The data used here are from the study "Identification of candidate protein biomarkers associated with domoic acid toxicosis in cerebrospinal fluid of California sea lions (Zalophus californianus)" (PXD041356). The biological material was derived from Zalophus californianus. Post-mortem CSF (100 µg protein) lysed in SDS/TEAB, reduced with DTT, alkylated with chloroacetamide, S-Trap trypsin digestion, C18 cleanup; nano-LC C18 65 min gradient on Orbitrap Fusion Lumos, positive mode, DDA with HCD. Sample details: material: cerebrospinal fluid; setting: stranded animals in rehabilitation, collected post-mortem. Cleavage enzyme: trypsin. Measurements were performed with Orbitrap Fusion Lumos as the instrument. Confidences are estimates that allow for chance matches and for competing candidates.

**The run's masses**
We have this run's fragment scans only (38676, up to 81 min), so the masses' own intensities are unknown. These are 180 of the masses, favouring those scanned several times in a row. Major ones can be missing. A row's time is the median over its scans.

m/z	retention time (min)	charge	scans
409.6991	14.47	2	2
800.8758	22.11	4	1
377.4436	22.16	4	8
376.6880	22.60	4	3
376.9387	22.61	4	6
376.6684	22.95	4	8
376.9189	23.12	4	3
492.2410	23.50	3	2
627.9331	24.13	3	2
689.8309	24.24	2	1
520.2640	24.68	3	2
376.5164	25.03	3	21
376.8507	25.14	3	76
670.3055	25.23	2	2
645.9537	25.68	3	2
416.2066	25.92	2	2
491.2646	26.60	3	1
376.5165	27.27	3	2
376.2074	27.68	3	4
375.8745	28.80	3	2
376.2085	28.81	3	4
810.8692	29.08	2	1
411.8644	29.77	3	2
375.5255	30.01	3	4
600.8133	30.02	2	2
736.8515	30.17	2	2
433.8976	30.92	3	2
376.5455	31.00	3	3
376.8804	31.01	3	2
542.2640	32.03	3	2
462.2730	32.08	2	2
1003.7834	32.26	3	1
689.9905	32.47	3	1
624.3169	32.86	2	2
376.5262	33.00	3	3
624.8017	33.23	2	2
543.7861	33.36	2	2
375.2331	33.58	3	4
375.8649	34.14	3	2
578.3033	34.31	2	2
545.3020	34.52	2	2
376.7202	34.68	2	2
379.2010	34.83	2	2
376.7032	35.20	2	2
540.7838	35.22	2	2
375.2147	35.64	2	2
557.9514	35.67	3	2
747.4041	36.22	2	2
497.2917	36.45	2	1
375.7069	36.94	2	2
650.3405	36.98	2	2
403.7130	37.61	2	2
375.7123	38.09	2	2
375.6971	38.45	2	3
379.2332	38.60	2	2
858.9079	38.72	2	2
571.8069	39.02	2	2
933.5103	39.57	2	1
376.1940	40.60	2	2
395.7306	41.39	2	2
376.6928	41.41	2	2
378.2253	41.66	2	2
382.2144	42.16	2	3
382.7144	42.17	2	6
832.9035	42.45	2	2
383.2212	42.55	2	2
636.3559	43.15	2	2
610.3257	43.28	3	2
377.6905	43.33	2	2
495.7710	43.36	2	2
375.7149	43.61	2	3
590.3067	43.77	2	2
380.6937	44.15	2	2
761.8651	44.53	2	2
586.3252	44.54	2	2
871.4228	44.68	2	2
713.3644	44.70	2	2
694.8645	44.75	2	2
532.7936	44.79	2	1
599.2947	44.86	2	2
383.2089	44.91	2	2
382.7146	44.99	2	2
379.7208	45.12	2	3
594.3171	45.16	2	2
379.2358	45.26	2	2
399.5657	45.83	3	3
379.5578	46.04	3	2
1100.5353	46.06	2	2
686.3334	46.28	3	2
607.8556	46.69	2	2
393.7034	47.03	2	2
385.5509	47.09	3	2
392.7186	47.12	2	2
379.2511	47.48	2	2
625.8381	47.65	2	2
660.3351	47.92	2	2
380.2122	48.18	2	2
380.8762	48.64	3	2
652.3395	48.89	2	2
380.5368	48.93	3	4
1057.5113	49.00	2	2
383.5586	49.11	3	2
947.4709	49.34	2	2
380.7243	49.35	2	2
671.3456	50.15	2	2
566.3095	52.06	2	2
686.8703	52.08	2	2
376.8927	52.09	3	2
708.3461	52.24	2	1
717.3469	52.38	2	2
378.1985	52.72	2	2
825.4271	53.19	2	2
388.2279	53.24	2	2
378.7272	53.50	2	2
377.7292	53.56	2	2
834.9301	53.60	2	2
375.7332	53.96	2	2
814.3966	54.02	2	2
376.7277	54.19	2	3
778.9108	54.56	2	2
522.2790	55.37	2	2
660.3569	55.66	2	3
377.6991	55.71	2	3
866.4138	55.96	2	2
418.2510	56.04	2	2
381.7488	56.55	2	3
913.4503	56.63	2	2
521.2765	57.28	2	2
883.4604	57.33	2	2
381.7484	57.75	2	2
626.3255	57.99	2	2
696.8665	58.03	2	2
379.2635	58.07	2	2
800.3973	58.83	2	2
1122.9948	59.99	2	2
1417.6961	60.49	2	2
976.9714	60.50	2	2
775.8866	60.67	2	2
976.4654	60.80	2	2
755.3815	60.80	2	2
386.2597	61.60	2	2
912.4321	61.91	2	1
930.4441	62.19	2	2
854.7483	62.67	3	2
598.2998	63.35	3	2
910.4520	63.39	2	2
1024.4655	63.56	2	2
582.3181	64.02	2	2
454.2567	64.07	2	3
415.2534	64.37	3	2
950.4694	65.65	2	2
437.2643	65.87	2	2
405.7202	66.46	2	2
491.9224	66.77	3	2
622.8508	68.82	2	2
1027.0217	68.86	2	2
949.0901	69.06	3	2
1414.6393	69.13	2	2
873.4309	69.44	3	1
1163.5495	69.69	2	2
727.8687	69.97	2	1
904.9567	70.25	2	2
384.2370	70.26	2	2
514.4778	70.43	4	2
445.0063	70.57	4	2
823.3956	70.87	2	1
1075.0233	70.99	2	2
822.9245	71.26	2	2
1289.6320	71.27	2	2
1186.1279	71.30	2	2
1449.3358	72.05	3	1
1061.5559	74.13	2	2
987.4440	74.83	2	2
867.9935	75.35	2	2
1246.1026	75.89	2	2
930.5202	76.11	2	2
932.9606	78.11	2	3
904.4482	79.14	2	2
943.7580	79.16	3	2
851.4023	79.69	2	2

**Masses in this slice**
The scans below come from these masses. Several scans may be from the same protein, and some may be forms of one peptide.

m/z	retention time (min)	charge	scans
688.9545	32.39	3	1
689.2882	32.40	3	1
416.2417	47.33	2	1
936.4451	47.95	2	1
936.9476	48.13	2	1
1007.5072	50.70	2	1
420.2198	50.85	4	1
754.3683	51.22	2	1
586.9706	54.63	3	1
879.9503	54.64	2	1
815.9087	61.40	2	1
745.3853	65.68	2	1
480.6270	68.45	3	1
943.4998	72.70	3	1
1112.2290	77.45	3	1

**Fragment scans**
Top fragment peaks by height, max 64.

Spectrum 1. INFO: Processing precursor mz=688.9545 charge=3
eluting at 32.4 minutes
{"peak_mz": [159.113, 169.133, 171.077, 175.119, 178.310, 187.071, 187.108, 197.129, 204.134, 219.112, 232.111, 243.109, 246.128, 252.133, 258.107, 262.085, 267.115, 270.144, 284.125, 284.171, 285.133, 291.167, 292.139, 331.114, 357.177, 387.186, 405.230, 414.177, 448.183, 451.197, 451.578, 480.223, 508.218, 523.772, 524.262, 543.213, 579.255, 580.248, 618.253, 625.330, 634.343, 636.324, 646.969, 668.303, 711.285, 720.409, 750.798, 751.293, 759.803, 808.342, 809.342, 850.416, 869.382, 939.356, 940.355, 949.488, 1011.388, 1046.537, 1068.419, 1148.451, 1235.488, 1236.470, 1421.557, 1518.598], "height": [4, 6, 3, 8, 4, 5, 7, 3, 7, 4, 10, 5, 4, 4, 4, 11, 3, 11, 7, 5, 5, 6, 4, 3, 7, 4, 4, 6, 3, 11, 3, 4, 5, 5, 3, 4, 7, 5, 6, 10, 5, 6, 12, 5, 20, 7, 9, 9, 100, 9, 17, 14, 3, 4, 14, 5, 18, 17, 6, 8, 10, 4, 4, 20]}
Interpretation: VSTC(+57.02)VPGESHANDMEC(+57.02)SGK (confident)
From: Delta and Notch-like epidermal growth factor-related receptor (DNER, A0A6J2CYR5)
Identified fragments:
m/z 759.803: y14++
m/z 711.285: y6+
m/z 1518.598: y14+
m/z 1011.388: y9+
m/z 809.342: y15++
m/z 940.355: y8+
m/z 262.085: int TC(+57.02)
m/z 270.144: b3-H2O+
m/z 451.197: y4+
m/z 1235.488: y11+
m/z 751.293: y14-NH3++
m/z 750.798: y14-H2O++
m/z 1148.451: y10+
m/z 204.134: y2+
m/z 284.125: int PGE
m/z 579.255: int PGESHA
m/z 187.108: b2+
m/z 291.167: y3+
m/z 169.133: int VP-CO
m/z 618.253: y11++
m/z 187.071: int GE
m/z 508.218: int PGESH
m/z 580.248: y5+
m/z 159.113: a2+
m/z 1421.557: y13+
m/z 197.129: int VP
m/z 448.183: b4+

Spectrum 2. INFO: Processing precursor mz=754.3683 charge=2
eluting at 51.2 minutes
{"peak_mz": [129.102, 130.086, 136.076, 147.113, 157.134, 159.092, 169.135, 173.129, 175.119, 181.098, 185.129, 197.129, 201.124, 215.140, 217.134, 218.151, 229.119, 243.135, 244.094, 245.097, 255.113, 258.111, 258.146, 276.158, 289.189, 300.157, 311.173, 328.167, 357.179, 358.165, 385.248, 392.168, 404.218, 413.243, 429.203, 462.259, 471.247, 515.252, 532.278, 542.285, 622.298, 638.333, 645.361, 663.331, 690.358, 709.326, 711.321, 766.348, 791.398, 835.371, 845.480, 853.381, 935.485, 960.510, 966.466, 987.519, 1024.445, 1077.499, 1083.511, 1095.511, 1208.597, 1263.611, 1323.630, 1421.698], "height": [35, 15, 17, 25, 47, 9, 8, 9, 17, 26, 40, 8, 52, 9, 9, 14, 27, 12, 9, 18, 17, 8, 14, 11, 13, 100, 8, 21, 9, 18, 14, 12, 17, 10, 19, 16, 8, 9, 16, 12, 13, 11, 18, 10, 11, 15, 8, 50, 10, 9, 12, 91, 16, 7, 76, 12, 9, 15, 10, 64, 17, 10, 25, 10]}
Interpretation: ALDIELSGSC(+57.02)SVEK (confident)
From: NADH dehydrogenase [ubiquinone] 1 alpha subcomplex subunit 10, mitochondrial (NDUFA10, A0A6J2CVD3)
Identified fragments:
m/z 300.157: b3+
m/z 853.381: y8+
m/z 966.466: y9+
m/z 1095.511: y10+
m/z 201.124: int LS
m/z 766.348: y7+
m/z 157.134: a2+
m/z 185.129: b2+
m/z 129.102: y1-H2O+
m/z 229.119: int LD
m/z 1323.630: y12+
m/z 147.113: y1+
m/z 358.165: int DIE
m/z 1208.597: y11+
m/z 462.259: y4+
m/z 1077.499: y10-H2O+
m/z 709.326: y6+
m/z 130.086: y1-NH3+
m/z 385.248: a4+
m/z 258.146: y2-H2O+
m/z 622.298: y5+
m/z 243.135: int IE
m/z 542.285: b5+
m/z 276.158: y2+
m/z 413.243: b4+
m/z 215.140: int IE-CO
m/z 173.129: int LS-CO
m/z 835.371: y8-H2O+
m/z 471.247: int LDIE
Apparently also in the isolation window: M(+15.99)PFPVNHGTSSEDSLLQDAAK/3 at m/z 754.03, with y2+ 218.151, b2+ 245.097, y3+ 289.189, b3+ 392.168, y4+ 404.218, y5+ 532.278, y6+ 645.361, y8+ 845.480, y9+ 960.510, y12+ 1263.611, y14+ 1421.698

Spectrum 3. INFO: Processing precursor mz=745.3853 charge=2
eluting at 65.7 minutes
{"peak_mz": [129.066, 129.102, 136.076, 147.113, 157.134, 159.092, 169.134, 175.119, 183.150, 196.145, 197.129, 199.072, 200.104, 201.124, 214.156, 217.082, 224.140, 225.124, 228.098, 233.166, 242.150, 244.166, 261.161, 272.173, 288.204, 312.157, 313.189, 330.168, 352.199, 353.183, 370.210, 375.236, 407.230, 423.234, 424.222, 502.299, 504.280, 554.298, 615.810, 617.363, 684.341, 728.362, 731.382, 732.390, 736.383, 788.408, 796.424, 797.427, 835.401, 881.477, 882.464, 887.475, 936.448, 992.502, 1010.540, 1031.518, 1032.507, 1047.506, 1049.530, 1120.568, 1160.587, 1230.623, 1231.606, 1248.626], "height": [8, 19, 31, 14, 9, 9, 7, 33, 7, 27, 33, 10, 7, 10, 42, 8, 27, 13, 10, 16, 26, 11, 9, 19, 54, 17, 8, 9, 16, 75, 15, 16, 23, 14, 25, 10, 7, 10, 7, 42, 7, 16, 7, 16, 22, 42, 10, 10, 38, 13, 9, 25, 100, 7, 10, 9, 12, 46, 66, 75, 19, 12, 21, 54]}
Interpretation: ESIIC(+57.02)VGSSWVPR (probable)
From: LOW QUALITY PROTEIN: leucine-rich repeat LGI family member 2 (LGI2, A0A6P9F8D7)
Identified fragments:
m/z 1047.506: y9+
m/z 788.408: y7+
m/z 175.119: y1+
m/z 887.475: y8+
m/z 1160.587: y10+
m/z 272.173: y2+
m/z 312.157: b3-H2O+
m/z 199.072: b2-H2O+
m/z 330.168: b3+
m/z 159.092: immonium W
m/z 217.082: b2+
m/z 684.341: b6-H2O+
m/z 731.382: y6+

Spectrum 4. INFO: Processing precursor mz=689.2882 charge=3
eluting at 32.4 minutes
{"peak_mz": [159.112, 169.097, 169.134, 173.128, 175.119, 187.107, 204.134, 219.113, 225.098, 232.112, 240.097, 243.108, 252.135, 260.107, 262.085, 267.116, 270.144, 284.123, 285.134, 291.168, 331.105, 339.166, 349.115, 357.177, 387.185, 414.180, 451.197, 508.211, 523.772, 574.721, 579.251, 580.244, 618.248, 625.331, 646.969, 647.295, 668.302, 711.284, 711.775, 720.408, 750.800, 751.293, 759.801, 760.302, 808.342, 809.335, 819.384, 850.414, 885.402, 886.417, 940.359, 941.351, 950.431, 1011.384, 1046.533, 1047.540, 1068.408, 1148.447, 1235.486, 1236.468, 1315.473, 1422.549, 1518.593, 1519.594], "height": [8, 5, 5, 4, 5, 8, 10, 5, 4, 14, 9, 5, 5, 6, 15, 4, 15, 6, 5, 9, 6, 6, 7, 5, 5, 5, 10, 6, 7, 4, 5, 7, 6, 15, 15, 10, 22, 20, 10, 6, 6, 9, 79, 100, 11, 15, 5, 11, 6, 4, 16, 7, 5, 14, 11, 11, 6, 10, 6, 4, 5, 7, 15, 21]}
Interpretation: VSTC(+57.02)VPGESHANDMEC(+57.02)SGK isolated at M+1 (confident)
From: Delta and Notch-like epidermal growth factor-related receptor (DNER, A0A6J2CYR5)
Identified fragments:
m/z 760.302: y14++ isotope
m/z 759.801: y14++
m/z 1519.594: y14+ isotope
m/z 711.284: y6+
m/z 940.359: y8+
m/z 1518.593: y14+
m/z 270.144: b3-H2O+
m/z 809.335: y15++
m/z 1011.384: y9+
m/z 204.134: y2+
m/z 451.197: y4+
m/z 1148.447: y10+
m/z 751.293: y14-NH3++
m/z 291.168: y3+
m/z 159.112: a2+
m/z 187.107: b2+
m/z 580.244: y5+
m/z 750.800: y14-H2O++
m/z 1235.486: y11+
m/z 508.211: int PGESH
m/z 284.123: int PGE
m/z 618.248: y11++
m/z 169.097: b2-H2O+
m/z 579.251: int PGESHA
m/z 414.180: int C(+57.02)VPG
m/z 574.721: y10++

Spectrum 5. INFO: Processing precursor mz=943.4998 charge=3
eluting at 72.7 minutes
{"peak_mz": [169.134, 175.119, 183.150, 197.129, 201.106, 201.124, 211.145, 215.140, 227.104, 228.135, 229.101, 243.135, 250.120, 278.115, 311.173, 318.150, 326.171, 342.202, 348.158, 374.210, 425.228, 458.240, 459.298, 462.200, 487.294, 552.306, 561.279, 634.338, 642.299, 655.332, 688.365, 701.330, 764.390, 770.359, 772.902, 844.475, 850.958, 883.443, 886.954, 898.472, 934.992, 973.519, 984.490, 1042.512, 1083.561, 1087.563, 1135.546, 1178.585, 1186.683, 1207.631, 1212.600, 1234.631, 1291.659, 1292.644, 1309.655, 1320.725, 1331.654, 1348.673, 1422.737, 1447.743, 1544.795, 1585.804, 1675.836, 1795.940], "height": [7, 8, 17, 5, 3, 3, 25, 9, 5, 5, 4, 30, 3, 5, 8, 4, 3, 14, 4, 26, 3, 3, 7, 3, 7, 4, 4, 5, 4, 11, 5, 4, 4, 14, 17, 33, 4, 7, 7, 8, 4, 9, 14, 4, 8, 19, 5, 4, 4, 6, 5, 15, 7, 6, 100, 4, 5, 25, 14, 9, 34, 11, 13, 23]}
Interpretation: LEVLNYTTVPIYLPEVTIGAHQSDR (confident)
From: NADH dehydrogenase [ubiquinone] 1 alpha subcomplex subunit 10, mitochondrial (NDUFA10, A0A6J2CVD3)
Identified fragments:
m/z 1309.655: y12+
m/z 243.135: b2+
m/z 374.210: int PIY
m/z 211.145: int PI
m/z 1795.940: y16+
m/z 183.150: int PI-CO
m/z 984.490: y9+
m/z 770.359: y7+
m/z 342.202: b3+
m/z 1422.737: y13+
m/z 655.332: y12++
m/z 1585.804: y14+
m/z 215.140: a2+
m/z 898.472: y16++
m/z 1083.561: y10+
m/z 175.119: y1+
m/z 487.294: int PIYL
m/z 169.134: int VP-CO
m/z 883.443: y8+
m/z 227.104: int PE
m/z 1212.600: y11+
m/z 197.129: int VP
m/z 228.135: int LN
m/z 278.115: int NY
m/z 552.306: b5-NH3+
m/z 642.299: y5+
m/z 201.124: int TV
m/z 326.171: int PEV
m/z 250.120: int NY-CO

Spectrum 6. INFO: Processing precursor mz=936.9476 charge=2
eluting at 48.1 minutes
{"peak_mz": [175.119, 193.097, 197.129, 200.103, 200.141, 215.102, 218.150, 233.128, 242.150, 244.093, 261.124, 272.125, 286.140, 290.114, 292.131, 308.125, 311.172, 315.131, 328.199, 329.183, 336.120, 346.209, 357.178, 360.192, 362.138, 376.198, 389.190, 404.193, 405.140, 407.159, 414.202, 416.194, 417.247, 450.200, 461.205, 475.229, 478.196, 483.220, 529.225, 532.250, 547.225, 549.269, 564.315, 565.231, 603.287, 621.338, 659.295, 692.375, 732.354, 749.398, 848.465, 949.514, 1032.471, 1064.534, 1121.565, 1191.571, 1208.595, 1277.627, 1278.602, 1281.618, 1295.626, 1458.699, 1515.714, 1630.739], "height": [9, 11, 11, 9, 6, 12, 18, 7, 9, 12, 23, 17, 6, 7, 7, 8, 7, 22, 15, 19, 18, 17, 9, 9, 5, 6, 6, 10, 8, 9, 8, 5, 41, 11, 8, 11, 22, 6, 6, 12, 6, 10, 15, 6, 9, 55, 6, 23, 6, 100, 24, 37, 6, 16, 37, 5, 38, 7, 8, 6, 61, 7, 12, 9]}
Interpretation: AAVN(+0.98)GYSSGDTVGAGFAQAK isolated at M+1 (probable)
From: Heat shock 70 kDa protein 12A (HSPA12A, A0A6J2D799)
Identified fragments:
m/z 749.398: y8+
m/z 1295.626: y14+
m/z 621.338: y6+
m/z 417.247: y4+
m/z 1208.595: y13+
m/z 1121.565: y12+
m/z 949.514: y10+
m/z 848.465: y9+
m/z 692.375: y7+
m/z 329.183: y3-NH3+
m/z 218.150: y2+
m/z 336.120: int N(+0.98)GY
m/z 272.125: int VN(+0.98)G
m/z 346.209: y3+
m/z 1064.534: y11+
m/z 564.315: y5+
m/z 328.199: y3-H2O+
m/z 1515.714: y16+
m/z 215.102: int VN(+0.98)
m/z 404.193: int GFAQ
m/z 242.150: b3+
m/z 200.103: int AQ
m/z 357.178: b4+
m/z 1630.739: y17+
m/z 414.202: b5+
m/z 1278.602: y14-NH3+
m/z 308.125: int GYS
m/z 1277.627: y14-H2O+
m/z 1458.699: y15+
m/z 290.114: int GYS-H2O
m/z 200.141: y2-H2O+
m/z 286.140: int AVN(+0.98)
m/z 1191.571: y13-NH3+

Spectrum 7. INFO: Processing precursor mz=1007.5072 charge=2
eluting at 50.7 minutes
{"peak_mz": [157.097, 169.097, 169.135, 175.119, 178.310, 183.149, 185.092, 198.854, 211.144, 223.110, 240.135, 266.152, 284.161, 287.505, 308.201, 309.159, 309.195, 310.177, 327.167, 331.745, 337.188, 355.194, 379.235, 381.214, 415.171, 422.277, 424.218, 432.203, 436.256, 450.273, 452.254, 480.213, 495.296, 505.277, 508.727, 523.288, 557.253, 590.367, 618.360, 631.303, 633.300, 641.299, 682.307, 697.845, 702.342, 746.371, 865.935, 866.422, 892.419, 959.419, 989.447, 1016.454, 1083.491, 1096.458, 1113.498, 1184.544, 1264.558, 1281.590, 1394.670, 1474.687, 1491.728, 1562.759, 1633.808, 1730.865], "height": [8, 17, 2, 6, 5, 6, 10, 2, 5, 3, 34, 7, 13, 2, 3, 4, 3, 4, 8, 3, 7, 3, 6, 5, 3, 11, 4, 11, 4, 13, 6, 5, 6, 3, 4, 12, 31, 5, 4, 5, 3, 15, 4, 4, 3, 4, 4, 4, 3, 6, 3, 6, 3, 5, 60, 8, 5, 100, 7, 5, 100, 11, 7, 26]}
Interpretation: SPVPAAPLPAPGPC(+57.02)AAQPC(+57.02)R (confident)
From: Delta and Notch-like epidermal growth factor-related receptor (DNER, A0A6J2CYR5)
Identified fragments:
m/z 1491.728: y14+
m/z 1281.590: y12+
m/z 1113.498: y10+
m/z 240.135: int PAA
m/z 557.253: y10++
m/z 1730.865: y17+
m/z 169.097: int PA
m/z 641.299: y12++
m/z 450.273: int PAAPL
m/z 284.161: b3+
m/z 523.288: b6+
m/z 432.203: y3+
m/z 1562.759: y15+
m/z 185.092: b2+
m/z 1184.544: y11+
m/z 157.097: a2+
m/z 266.152: b3-H2O+
m/z 1394.670: y13+
m/z 1633.808: y16+
m/z 337.188: int PAAP
m/z 959.419: y8+
m/z 175.119: y1+
m/z 495.296: a6+
m/z 183.149: int PL-CO
m/z 379.235: int APLP
m/z 452.254: b5+
m/z 1016.454: y9+
m/z 631.303: y5+
m/z 1096.458: y10-NH3+
m/z 211.144: int PL
m/z 1474.687: y14-NH3+
m/z 1264.558: y12-NH3+
m/z 381.214: b4+
m/z 746.371: y14++
m/z 436.256: int PVPAA
m/z 865.935: y17++
m/z 697.845: y13++
m/z 702.342: y6+
m/z 505.277: b6-H2O+
m/z 415.171: y3-NH3+
m/z 308.201: int PLP

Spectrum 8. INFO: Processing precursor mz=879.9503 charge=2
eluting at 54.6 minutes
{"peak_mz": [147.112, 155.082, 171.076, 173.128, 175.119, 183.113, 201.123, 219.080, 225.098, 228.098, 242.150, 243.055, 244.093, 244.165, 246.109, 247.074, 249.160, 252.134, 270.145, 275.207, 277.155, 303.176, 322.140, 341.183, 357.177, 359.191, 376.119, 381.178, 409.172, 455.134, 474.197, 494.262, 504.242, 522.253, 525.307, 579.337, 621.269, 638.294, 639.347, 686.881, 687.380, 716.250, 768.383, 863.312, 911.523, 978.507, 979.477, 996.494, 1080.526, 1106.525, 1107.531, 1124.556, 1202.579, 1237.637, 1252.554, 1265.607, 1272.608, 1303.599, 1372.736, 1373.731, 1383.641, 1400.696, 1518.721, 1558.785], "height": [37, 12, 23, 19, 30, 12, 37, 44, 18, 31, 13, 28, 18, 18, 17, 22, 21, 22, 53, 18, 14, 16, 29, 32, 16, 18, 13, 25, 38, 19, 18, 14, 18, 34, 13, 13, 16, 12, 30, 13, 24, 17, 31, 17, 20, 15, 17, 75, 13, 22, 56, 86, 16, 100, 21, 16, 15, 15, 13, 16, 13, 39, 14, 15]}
Interpretation: ISSAYLQDIENSYKK (confident)
From: NADH dehydrogenase [ubiquinone] 1 alpha subcomplex subunit 10, mitochondrial (NDUFA10, A0A6J2CVD3)
Identified fragments:
m/z 1237.637: y10+
m/z 1124.556: y9+
m/z 996.494: y8+
m/z 1107.531: y9-NH3+
m/z 270.145: b3-H2O+
m/z 1400.696: y11+
m/z 409.172: int SSAY
m/z 147.112: y1+
m/z 201.123: b2+
m/z 522.253: b5+
m/z 341.183: b4-H2O+
m/z 228.098: int SSA-H2O
m/z 768.383: y6+
m/z 639.347: y5+
m/z 322.140: int SAY
m/z 249.160: int YL-CO
m/z 173.128: a2+
m/z 275.207: y2+
m/z 244.093: int QD
m/z 504.242: b5-H2O+
m/z 359.191: b4+
m/z 246.109: int SSA
m/z 979.477: y8-NH3+
m/z 357.177: int LQD
m/z 1303.599: b12-H2O+
m/z 1558.785: y13+
m/z 277.155: int YL
m/z 494.262: a5+
m/z 242.150: int LQ
m/z 525.307: y4+
m/z 183.113: b2-H2O+

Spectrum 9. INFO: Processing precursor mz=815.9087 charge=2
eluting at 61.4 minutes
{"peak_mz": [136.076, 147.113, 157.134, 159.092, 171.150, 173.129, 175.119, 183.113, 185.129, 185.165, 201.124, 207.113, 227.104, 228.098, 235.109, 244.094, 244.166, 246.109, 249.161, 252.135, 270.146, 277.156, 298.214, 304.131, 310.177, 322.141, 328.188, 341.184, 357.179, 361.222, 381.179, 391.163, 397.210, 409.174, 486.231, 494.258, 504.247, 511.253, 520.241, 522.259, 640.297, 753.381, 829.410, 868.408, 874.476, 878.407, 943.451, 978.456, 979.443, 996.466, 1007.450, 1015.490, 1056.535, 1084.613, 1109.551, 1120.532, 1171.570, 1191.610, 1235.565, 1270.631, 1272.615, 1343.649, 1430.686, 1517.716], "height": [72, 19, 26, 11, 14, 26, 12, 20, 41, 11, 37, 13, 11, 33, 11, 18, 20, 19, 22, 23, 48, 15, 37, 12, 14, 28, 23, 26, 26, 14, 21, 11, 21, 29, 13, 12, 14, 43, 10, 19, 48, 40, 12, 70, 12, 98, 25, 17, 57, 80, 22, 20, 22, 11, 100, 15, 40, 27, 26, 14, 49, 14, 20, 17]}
Compared with scan 8, this peptide measures about 128.08 Da lighter. Recurring here: that scan's b2+, b5+ and y1+. Shifted by that mass: scan 8's y5+ to 511.253 (y4+ here), y6+ to 640.297 (y5+ here), y8+ to 868.408 (y7+ here), y9+ to 996.466 (y8+ here), y10+ to 1109.551 (y9+ here).
Interpretation: ISSAYLQDIENSYK (probable)
From: NADH dehydrogenase [ubiquinone] 1 alpha subcomplex subunit 10, mitochondrial (NDUFA10, A0A6J2CVD3)
Identified fragments:
m/z 1109.551: y9+
m/z 996.466: y8+
m/z 136.076: immonium Y
m/z 868.408: y7+
m/z 979.443: y8-NH3+
m/z 1272.615: y10+
m/z 270.146: b3-H2O+
m/z 640.297: y5+
m/z 511.253: y4+
m/z 753.381: y6+
m/z 201.124: b2+
m/z 228.098: int SSA-H2O
m/z 409.174: int SSAY
m/z 322.141: int SAY
m/z 341.184: b4-H2O+
m/z 173.129: a2+
m/z 357.179: int LQD
m/z 249.161: int YL-CO
m/z 397.210: y3+
m/z 183.113: b2-H2O+
m/z 1430.686: y12+
m/z 147.113: y1+
m/z 246.109: int SSA
m/z 522.259: b5+
m/z 244.094: int QD
m/z 978.456: y8-H2O+
m/z 1517.716: y13+
m/z 277.156: int YL
m/z 1343.649: y11+
m/z 310.177: y2+
m/z 504.247: b5-H2O+
m/z 207.113: int AY-CO
m/z 304.131: int SAY-H2O
m/z 235.109: int AY
m/z 520.241: int YLQD
Apparently also in the isolation window: AILVDLEPGTM(+15.99)DSVR/2 at m/z 816.42, with y1+ 175.119, b2+ 185.129, b3+ 298.214, y3+ 361.222, y8+ 878.407, y9+ 1007.450, y10+ 1120.532, y11+ 1235.565

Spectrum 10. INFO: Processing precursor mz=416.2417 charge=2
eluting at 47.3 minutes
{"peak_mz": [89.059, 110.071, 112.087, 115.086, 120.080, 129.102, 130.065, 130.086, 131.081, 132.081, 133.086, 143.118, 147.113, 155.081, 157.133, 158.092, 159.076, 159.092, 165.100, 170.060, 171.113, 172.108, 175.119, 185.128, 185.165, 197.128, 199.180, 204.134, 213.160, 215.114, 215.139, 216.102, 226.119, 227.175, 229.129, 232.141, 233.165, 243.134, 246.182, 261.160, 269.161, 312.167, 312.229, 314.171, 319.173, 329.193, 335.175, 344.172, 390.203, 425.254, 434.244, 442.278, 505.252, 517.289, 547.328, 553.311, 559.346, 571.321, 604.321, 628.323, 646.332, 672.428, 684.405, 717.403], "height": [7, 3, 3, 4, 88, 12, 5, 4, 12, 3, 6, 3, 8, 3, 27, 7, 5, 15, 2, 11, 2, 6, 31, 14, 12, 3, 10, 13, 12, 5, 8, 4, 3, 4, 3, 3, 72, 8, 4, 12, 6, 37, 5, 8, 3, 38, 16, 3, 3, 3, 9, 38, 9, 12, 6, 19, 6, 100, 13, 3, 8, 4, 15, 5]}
Interpretation: FIELPGR (confident)
From: NADH dehydrogenase [ubiquinone] 1 alpha subcomplex subunit 10, mitochondrial (NDUFA10, A0A6J2CVD3)
Identified fragments:
m/z 571.321: y5+
m/z 120.080: immonium F
m/z 233.165: a2+
m/z 329.193: y3+
m/z 442.278: y4+
m/z 312.167: y3-NH3+
m/z 175.119: y1+
m/z 553.311: y5-H2O+
m/z 684.405: y6+
m/z 261.160: b2+
m/z 215.139: int IE-CO
m/z 243.134: int IE
m/z 158.092: y1-NH3+
m/z 215.114: y2-NH3+
m/z 155.081: int PG
m/z 112.087: immonium R-NH3
m/z 232.141: y2+
m/z 390.203: b3+
m/z 425.254: y4-NH3+

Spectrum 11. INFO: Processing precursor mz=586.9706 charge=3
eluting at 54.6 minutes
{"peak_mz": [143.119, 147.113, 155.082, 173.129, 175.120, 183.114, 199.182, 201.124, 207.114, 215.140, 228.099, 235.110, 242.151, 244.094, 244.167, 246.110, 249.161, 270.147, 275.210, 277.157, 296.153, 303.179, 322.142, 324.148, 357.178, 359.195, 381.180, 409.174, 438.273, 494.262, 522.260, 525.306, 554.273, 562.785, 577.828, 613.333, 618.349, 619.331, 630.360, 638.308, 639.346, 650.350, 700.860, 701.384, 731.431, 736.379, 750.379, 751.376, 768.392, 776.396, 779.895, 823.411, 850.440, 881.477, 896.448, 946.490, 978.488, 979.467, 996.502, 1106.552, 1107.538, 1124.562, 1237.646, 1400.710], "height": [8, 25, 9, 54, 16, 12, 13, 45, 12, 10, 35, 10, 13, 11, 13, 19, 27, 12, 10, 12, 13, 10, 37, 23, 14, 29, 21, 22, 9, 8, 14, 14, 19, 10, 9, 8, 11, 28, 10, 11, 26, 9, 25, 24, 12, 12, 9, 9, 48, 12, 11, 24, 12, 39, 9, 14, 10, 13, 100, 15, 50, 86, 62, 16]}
Same neutral mass as scan 8, in a different charge state and at about the same time. The peaks in common include scan 8's y2+, y4+, y5+, y6+, y8+, y9+, y10+ and y11+.
Interpretation: ISSAYLQDIENSYKK (confident)
From: NADH dehydrogenase [ubiquinone] 1 alpha subcomplex subunit 10, mitochondrial (NDUFA10, A0A6J2CVD3)
Identified fragments:
m/z 996.502: y8+
m/z 1124.562: y9+
m/z 1237.646: y10+
m/z 173.129: a2+
m/z 1107.538: y9-NH3+
m/z 768.392: y6+
m/z 201.124: b2+
m/z 881.477: y7+
m/z 322.142: int SAY
m/z 228.099: int SSA-H2O
m/z 359.195: b4+
m/z 619.331: y10++
m/z 249.161: int YL-CO
m/z 639.346: y5+
m/z 147.113: y1+
m/z 700.860: y11++
m/z 823.411: y14++
m/z 409.174: int SSAY
m/z 246.110: int SSA
m/z 554.273: y9-NH3++
m/z 1400.710: y11+
m/z 1106.552: y9-H2O+
m/z 522.260: b5+
m/z 525.306: y4+
m/z 357.178: int LQD
m/z 242.151: int LQ
m/z 183.114: b2-H2O+
m/z 207.114: int AY-CO
m/z 736.379: y12++
m/z 270.147: b3-H2O+
m/z 277.157: int YL
m/z 779.895: y13++
m/z 244.094: int QD
m/z 275.210: y2+
m/z 978.488: y8-H2O+
m/z 562.785: y9++
m/z 235.110: int AY
m/z 750.379: y6-H2O+
m/z 438.273: y3+
m/z 494.262: a5+

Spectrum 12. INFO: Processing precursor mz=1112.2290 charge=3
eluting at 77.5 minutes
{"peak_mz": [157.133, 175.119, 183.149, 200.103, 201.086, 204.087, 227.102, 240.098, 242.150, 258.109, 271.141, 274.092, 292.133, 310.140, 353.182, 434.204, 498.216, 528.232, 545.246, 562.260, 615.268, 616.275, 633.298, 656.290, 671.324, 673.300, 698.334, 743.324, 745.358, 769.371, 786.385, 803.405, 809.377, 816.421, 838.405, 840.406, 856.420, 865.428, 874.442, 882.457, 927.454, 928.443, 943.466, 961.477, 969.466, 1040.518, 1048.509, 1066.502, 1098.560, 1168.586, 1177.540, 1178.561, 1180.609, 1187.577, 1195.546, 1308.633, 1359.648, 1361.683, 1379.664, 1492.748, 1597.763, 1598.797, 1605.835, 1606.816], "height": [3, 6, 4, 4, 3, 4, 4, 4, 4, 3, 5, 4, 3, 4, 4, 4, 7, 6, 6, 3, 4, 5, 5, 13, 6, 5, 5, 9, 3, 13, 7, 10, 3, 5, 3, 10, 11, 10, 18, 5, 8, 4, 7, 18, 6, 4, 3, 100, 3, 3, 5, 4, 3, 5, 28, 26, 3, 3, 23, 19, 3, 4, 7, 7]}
Interpretation: QAAYQAGLASPETAEQLIIALEPEAASIYC(+57.02)R (confident)
From: Heat shock 70 kDa protein 12A (HSPA12A, A0A6J2D799)
Identified fragments:
m/z 1066.502: y9+
m/z 1195.546: y10+
m/z 1308.633: y11+
m/z 1379.664: y12+
m/z 1492.748: y13+
m/z 961.477: b10+
m/z 874.442: b9+
m/z 656.290: int PETAEQ
m/z 769.371: y6+
m/z 856.420: b9-H2O+
m/z 803.405: b8+
m/z 840.406: y7+
m/z 786.385: b8-NH3+
m/z 1605.835: y14+
m/z 943.466: b10-H2O+
m/z 498.216: y3+
m/z 528.232: int PETAE
m/z 175.119: y1+
m/z 616.275: b6-NH3+
m/z 1177.540: y10-H2O+
m/z 633.298: b6+
m/z 271.141: b3+
m/z 698.334: y5+
m/z 1187.577: b12+
m/z 673.300: b7-NH3+
m/z 434.204: b4+
m/z 200.103: b2+
m/z 1040.518: b11-H2O+
m/z 227.102: int PE
m/z 240.098: int EQ-H2O
m/z 242.150: int QL
m/z 1359.648: b14+
m/z 201.086: int AE
m/z 258.109: int EQ
m/z 562.260: b5+

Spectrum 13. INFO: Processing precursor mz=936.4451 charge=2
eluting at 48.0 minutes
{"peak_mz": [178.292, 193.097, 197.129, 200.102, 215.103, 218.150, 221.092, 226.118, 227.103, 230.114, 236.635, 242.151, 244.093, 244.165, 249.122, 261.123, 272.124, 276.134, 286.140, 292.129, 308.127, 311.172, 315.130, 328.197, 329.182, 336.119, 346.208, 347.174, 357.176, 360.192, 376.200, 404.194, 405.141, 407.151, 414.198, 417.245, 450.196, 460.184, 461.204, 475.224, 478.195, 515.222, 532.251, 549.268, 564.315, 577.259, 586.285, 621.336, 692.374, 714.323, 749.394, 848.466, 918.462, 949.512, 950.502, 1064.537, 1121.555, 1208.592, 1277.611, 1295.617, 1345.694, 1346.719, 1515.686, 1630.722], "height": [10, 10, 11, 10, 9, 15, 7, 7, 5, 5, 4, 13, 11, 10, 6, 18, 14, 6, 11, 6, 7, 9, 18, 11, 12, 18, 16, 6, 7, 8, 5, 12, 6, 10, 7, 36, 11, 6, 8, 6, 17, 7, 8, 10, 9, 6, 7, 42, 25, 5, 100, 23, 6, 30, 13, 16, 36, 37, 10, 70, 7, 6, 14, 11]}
Interpretation: AAVN(+0.98)GYSSGDTVGAGFAQAK (confident)
From: Heat shock 70 kDa protein 12A (HSPA12A, A0A6J2D799)
Identified fragments:
m/z 749.394: y8+
m/z 1295.617: y14+
m/z 621.336: y6+
m/z 1208.592: y13+
m/z 1121.555: y12+
m/z 417.245: y4+
m/z 949.512: y10+
m/z 692.374: y7+
m/z 848.466: y9+
m/z 336.119: int N(+0.98)GY
m/z 346.208: y3+
m/z 1064.537: y11+
m/z 218.150: y2+
m/z 272.124: int VN(+0.98)G
m/z 242.151: b3+
m/z 404.194: int GFAQ
m/z 329.182: y3-NH3+
m/z 1630.722: y17+
m/z 328.197: y3-H2O+
m/z 286.140: int AVN(+0.98)
m/z 193.097: int GY-CO
m/z 200.102: int AQ
m/z 1277.611: y14-H2O+
m/z 549.268: a6+
m/z 215.103: int VN(+0.98)
m/z 564.315: y5+
m/z 221.092: int GY
m/z 414.198: b5+
m/z 308.127: int GYS
m/z 357.176: b4+
m/z 577.259: b6+
m/z 347.174: int FAQ
m/z 276.134: int AGF

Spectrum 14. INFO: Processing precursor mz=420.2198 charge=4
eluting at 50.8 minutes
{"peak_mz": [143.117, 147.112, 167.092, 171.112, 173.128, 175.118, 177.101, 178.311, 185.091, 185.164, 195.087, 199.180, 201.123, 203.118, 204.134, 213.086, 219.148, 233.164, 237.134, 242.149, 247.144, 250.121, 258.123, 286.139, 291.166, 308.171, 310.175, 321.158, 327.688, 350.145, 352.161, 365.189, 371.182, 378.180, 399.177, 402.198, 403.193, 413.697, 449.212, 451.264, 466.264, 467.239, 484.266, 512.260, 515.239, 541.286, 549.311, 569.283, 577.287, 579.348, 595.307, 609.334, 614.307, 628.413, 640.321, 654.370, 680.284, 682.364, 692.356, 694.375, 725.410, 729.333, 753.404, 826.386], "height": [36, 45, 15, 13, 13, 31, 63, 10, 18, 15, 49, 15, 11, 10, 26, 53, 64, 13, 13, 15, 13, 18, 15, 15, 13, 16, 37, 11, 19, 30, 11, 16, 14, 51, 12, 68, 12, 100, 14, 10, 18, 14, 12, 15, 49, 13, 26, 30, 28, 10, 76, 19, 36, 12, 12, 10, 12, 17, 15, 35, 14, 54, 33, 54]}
Interpretation: GFGHIGIAVPDVHGACK (confident)
From: Lactoylglutathione lyase (GLO1, A0A6J2DSS6)
Identified fragments:
m/z 413.697: y8++
m/z 177.101: a2+
m/z 729.333: y7+
m/z 826.386: y8+
m/z 378.180: y4+
m/z 515.239: y5+
m/z 147.112: y1+
m/z 614.307: y6+
m/z 753.404: b8+
m/z 569.283: b6+
m/z 250.121: y2+
m/z 466.264: b10-H2O++
m/z 682.364: b7+
m/z 365.189: int GHIG
m/z 308.171: int GHI
m/z 242.149: int GIA
m/z 258.123: y5++
m/z 512.260: b5+
m/z 449.212: int PDVH
m/z 725.410: a8+
m/z 371.182: a4+
m/z 541.286: a6+
m/z 399.177: b4+
m/z 484.266: a5+
m/z 321.158: y3+
m/z 352.161: int DVH
m/z 654.370: a7+

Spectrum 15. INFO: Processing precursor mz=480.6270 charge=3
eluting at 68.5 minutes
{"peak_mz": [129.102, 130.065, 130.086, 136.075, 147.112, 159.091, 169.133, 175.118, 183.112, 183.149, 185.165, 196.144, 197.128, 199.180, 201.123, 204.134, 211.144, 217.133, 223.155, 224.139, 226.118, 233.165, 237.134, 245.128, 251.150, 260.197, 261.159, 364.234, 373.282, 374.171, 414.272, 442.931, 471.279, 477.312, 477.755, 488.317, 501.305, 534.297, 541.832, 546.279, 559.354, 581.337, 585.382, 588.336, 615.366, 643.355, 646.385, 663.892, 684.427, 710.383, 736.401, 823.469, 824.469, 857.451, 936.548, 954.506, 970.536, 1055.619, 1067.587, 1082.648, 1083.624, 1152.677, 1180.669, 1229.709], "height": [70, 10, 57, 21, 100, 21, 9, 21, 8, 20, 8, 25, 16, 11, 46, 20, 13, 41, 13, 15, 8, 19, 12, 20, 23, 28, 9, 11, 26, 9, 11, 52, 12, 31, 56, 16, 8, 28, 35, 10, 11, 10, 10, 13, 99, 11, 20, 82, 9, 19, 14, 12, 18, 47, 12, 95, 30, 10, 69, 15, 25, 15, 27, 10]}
Interpretation: IPFELRPVDLLK (confident)
From: glutathione transferase (LOC113913186, A0A6J2BM60)
Identified fragments:
m/z 147.112: y1+
m/z 615.366: y10++
m/z 663.892: y11++
m/z 129.102: y1-H2O+
m/z 1067.587: b9+
m/z 130.086: y1-NH3+
m/z 442.931: y11+++
m/z 217.133: int PF-CO
m/z 541.832: y9++
m/z 477.312: y8++
m/z 534.297: b9++
m/z 260.197: y2+
m/z 1180.669: b10+
m/z 373.282: y3+
m/z 183.149: a2+
m/z 245.128: int PF
m/z 197.128: int PV
m/z 1152.677: a10+
m/z 1082.648: y9+
m/z 211.144: b2+
m/z 471.279: y4-NH3+
m/z 643.355: int PFELR
m/z 684.427: y6+
m/z 169.133: int PV-CO
m/z 374.171: int PFE

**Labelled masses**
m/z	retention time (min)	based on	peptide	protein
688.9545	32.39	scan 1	VSTC(+57.02)VPGESHANDMEC(+57.02)SGK	DNER
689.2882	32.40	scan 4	VSTC(+57.02)VPGESHANDMEC(+57.02)SGK isolated at M+1	DNER
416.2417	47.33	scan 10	FIELPGR	NDUFA10
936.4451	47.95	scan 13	AAVN(+0.98)GYSSGDTVGAGFAQAK	HSPA12A
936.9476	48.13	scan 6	AAVN(+0.98)GYSSGDTVGAGFAQAK isolated at M+1	HSPA12A
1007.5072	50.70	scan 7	SPVPAAPLPAPGPC(+57.02)AAQPC(+57.02)R	DNER
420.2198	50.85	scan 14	GFGHIGIAVPDVHGACK	GLO1
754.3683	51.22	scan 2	ALDIELSGSC(+57.02)SVEK	NDUFA10
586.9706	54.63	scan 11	ISSAYLQDIENSYKK	NDUFA10
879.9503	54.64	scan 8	ISSAYLQDIENSYKK	NDUFA10
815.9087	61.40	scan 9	ISSAYLQDIENSYK	NDUFA10
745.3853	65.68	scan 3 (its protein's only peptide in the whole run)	ESIIC(+57.02)VGSSWVPR	LGI2 (rests on one peptide)
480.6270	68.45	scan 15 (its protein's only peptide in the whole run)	IPFELRPVDLLK	glutathione transferase (A0A6J2BM60) (rests on one peptide)
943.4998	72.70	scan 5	LEVLNYTTVPIYLPEVTIGAHQSDR	NDUFA10
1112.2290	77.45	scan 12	QAAYQAGLASPETAEQLIIALEPEAASIYC(+57.02)R	HSPA12A

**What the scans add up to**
- Scans 1, 4 and 7: 2 peptides of Delta and Notch-like epidermal growth factor-related receptor (DNER, A0A6J2CYR5). These scans cover residues 35-54 and 318-336 of its 751 residues.
- Scans 2, 5, 8, 9, 10 and 11: 5 peptides of NADH dehydrogenase [ubiquinone] 1 alpha subcomplex subunit 10, mitochondrial (NDUFA10, A0A6J2CVD3). These scans cover residues 105-118, 231-245, 304-328 and 333-339 of its 357 residues.
- Scans 6, 12 and 13: 2 peptides of Heat shock 70 kDa protein 12A (HSPA12A, A0A6J2D799). These scans cover residues 234-264 and 278-297 of its 692 residues.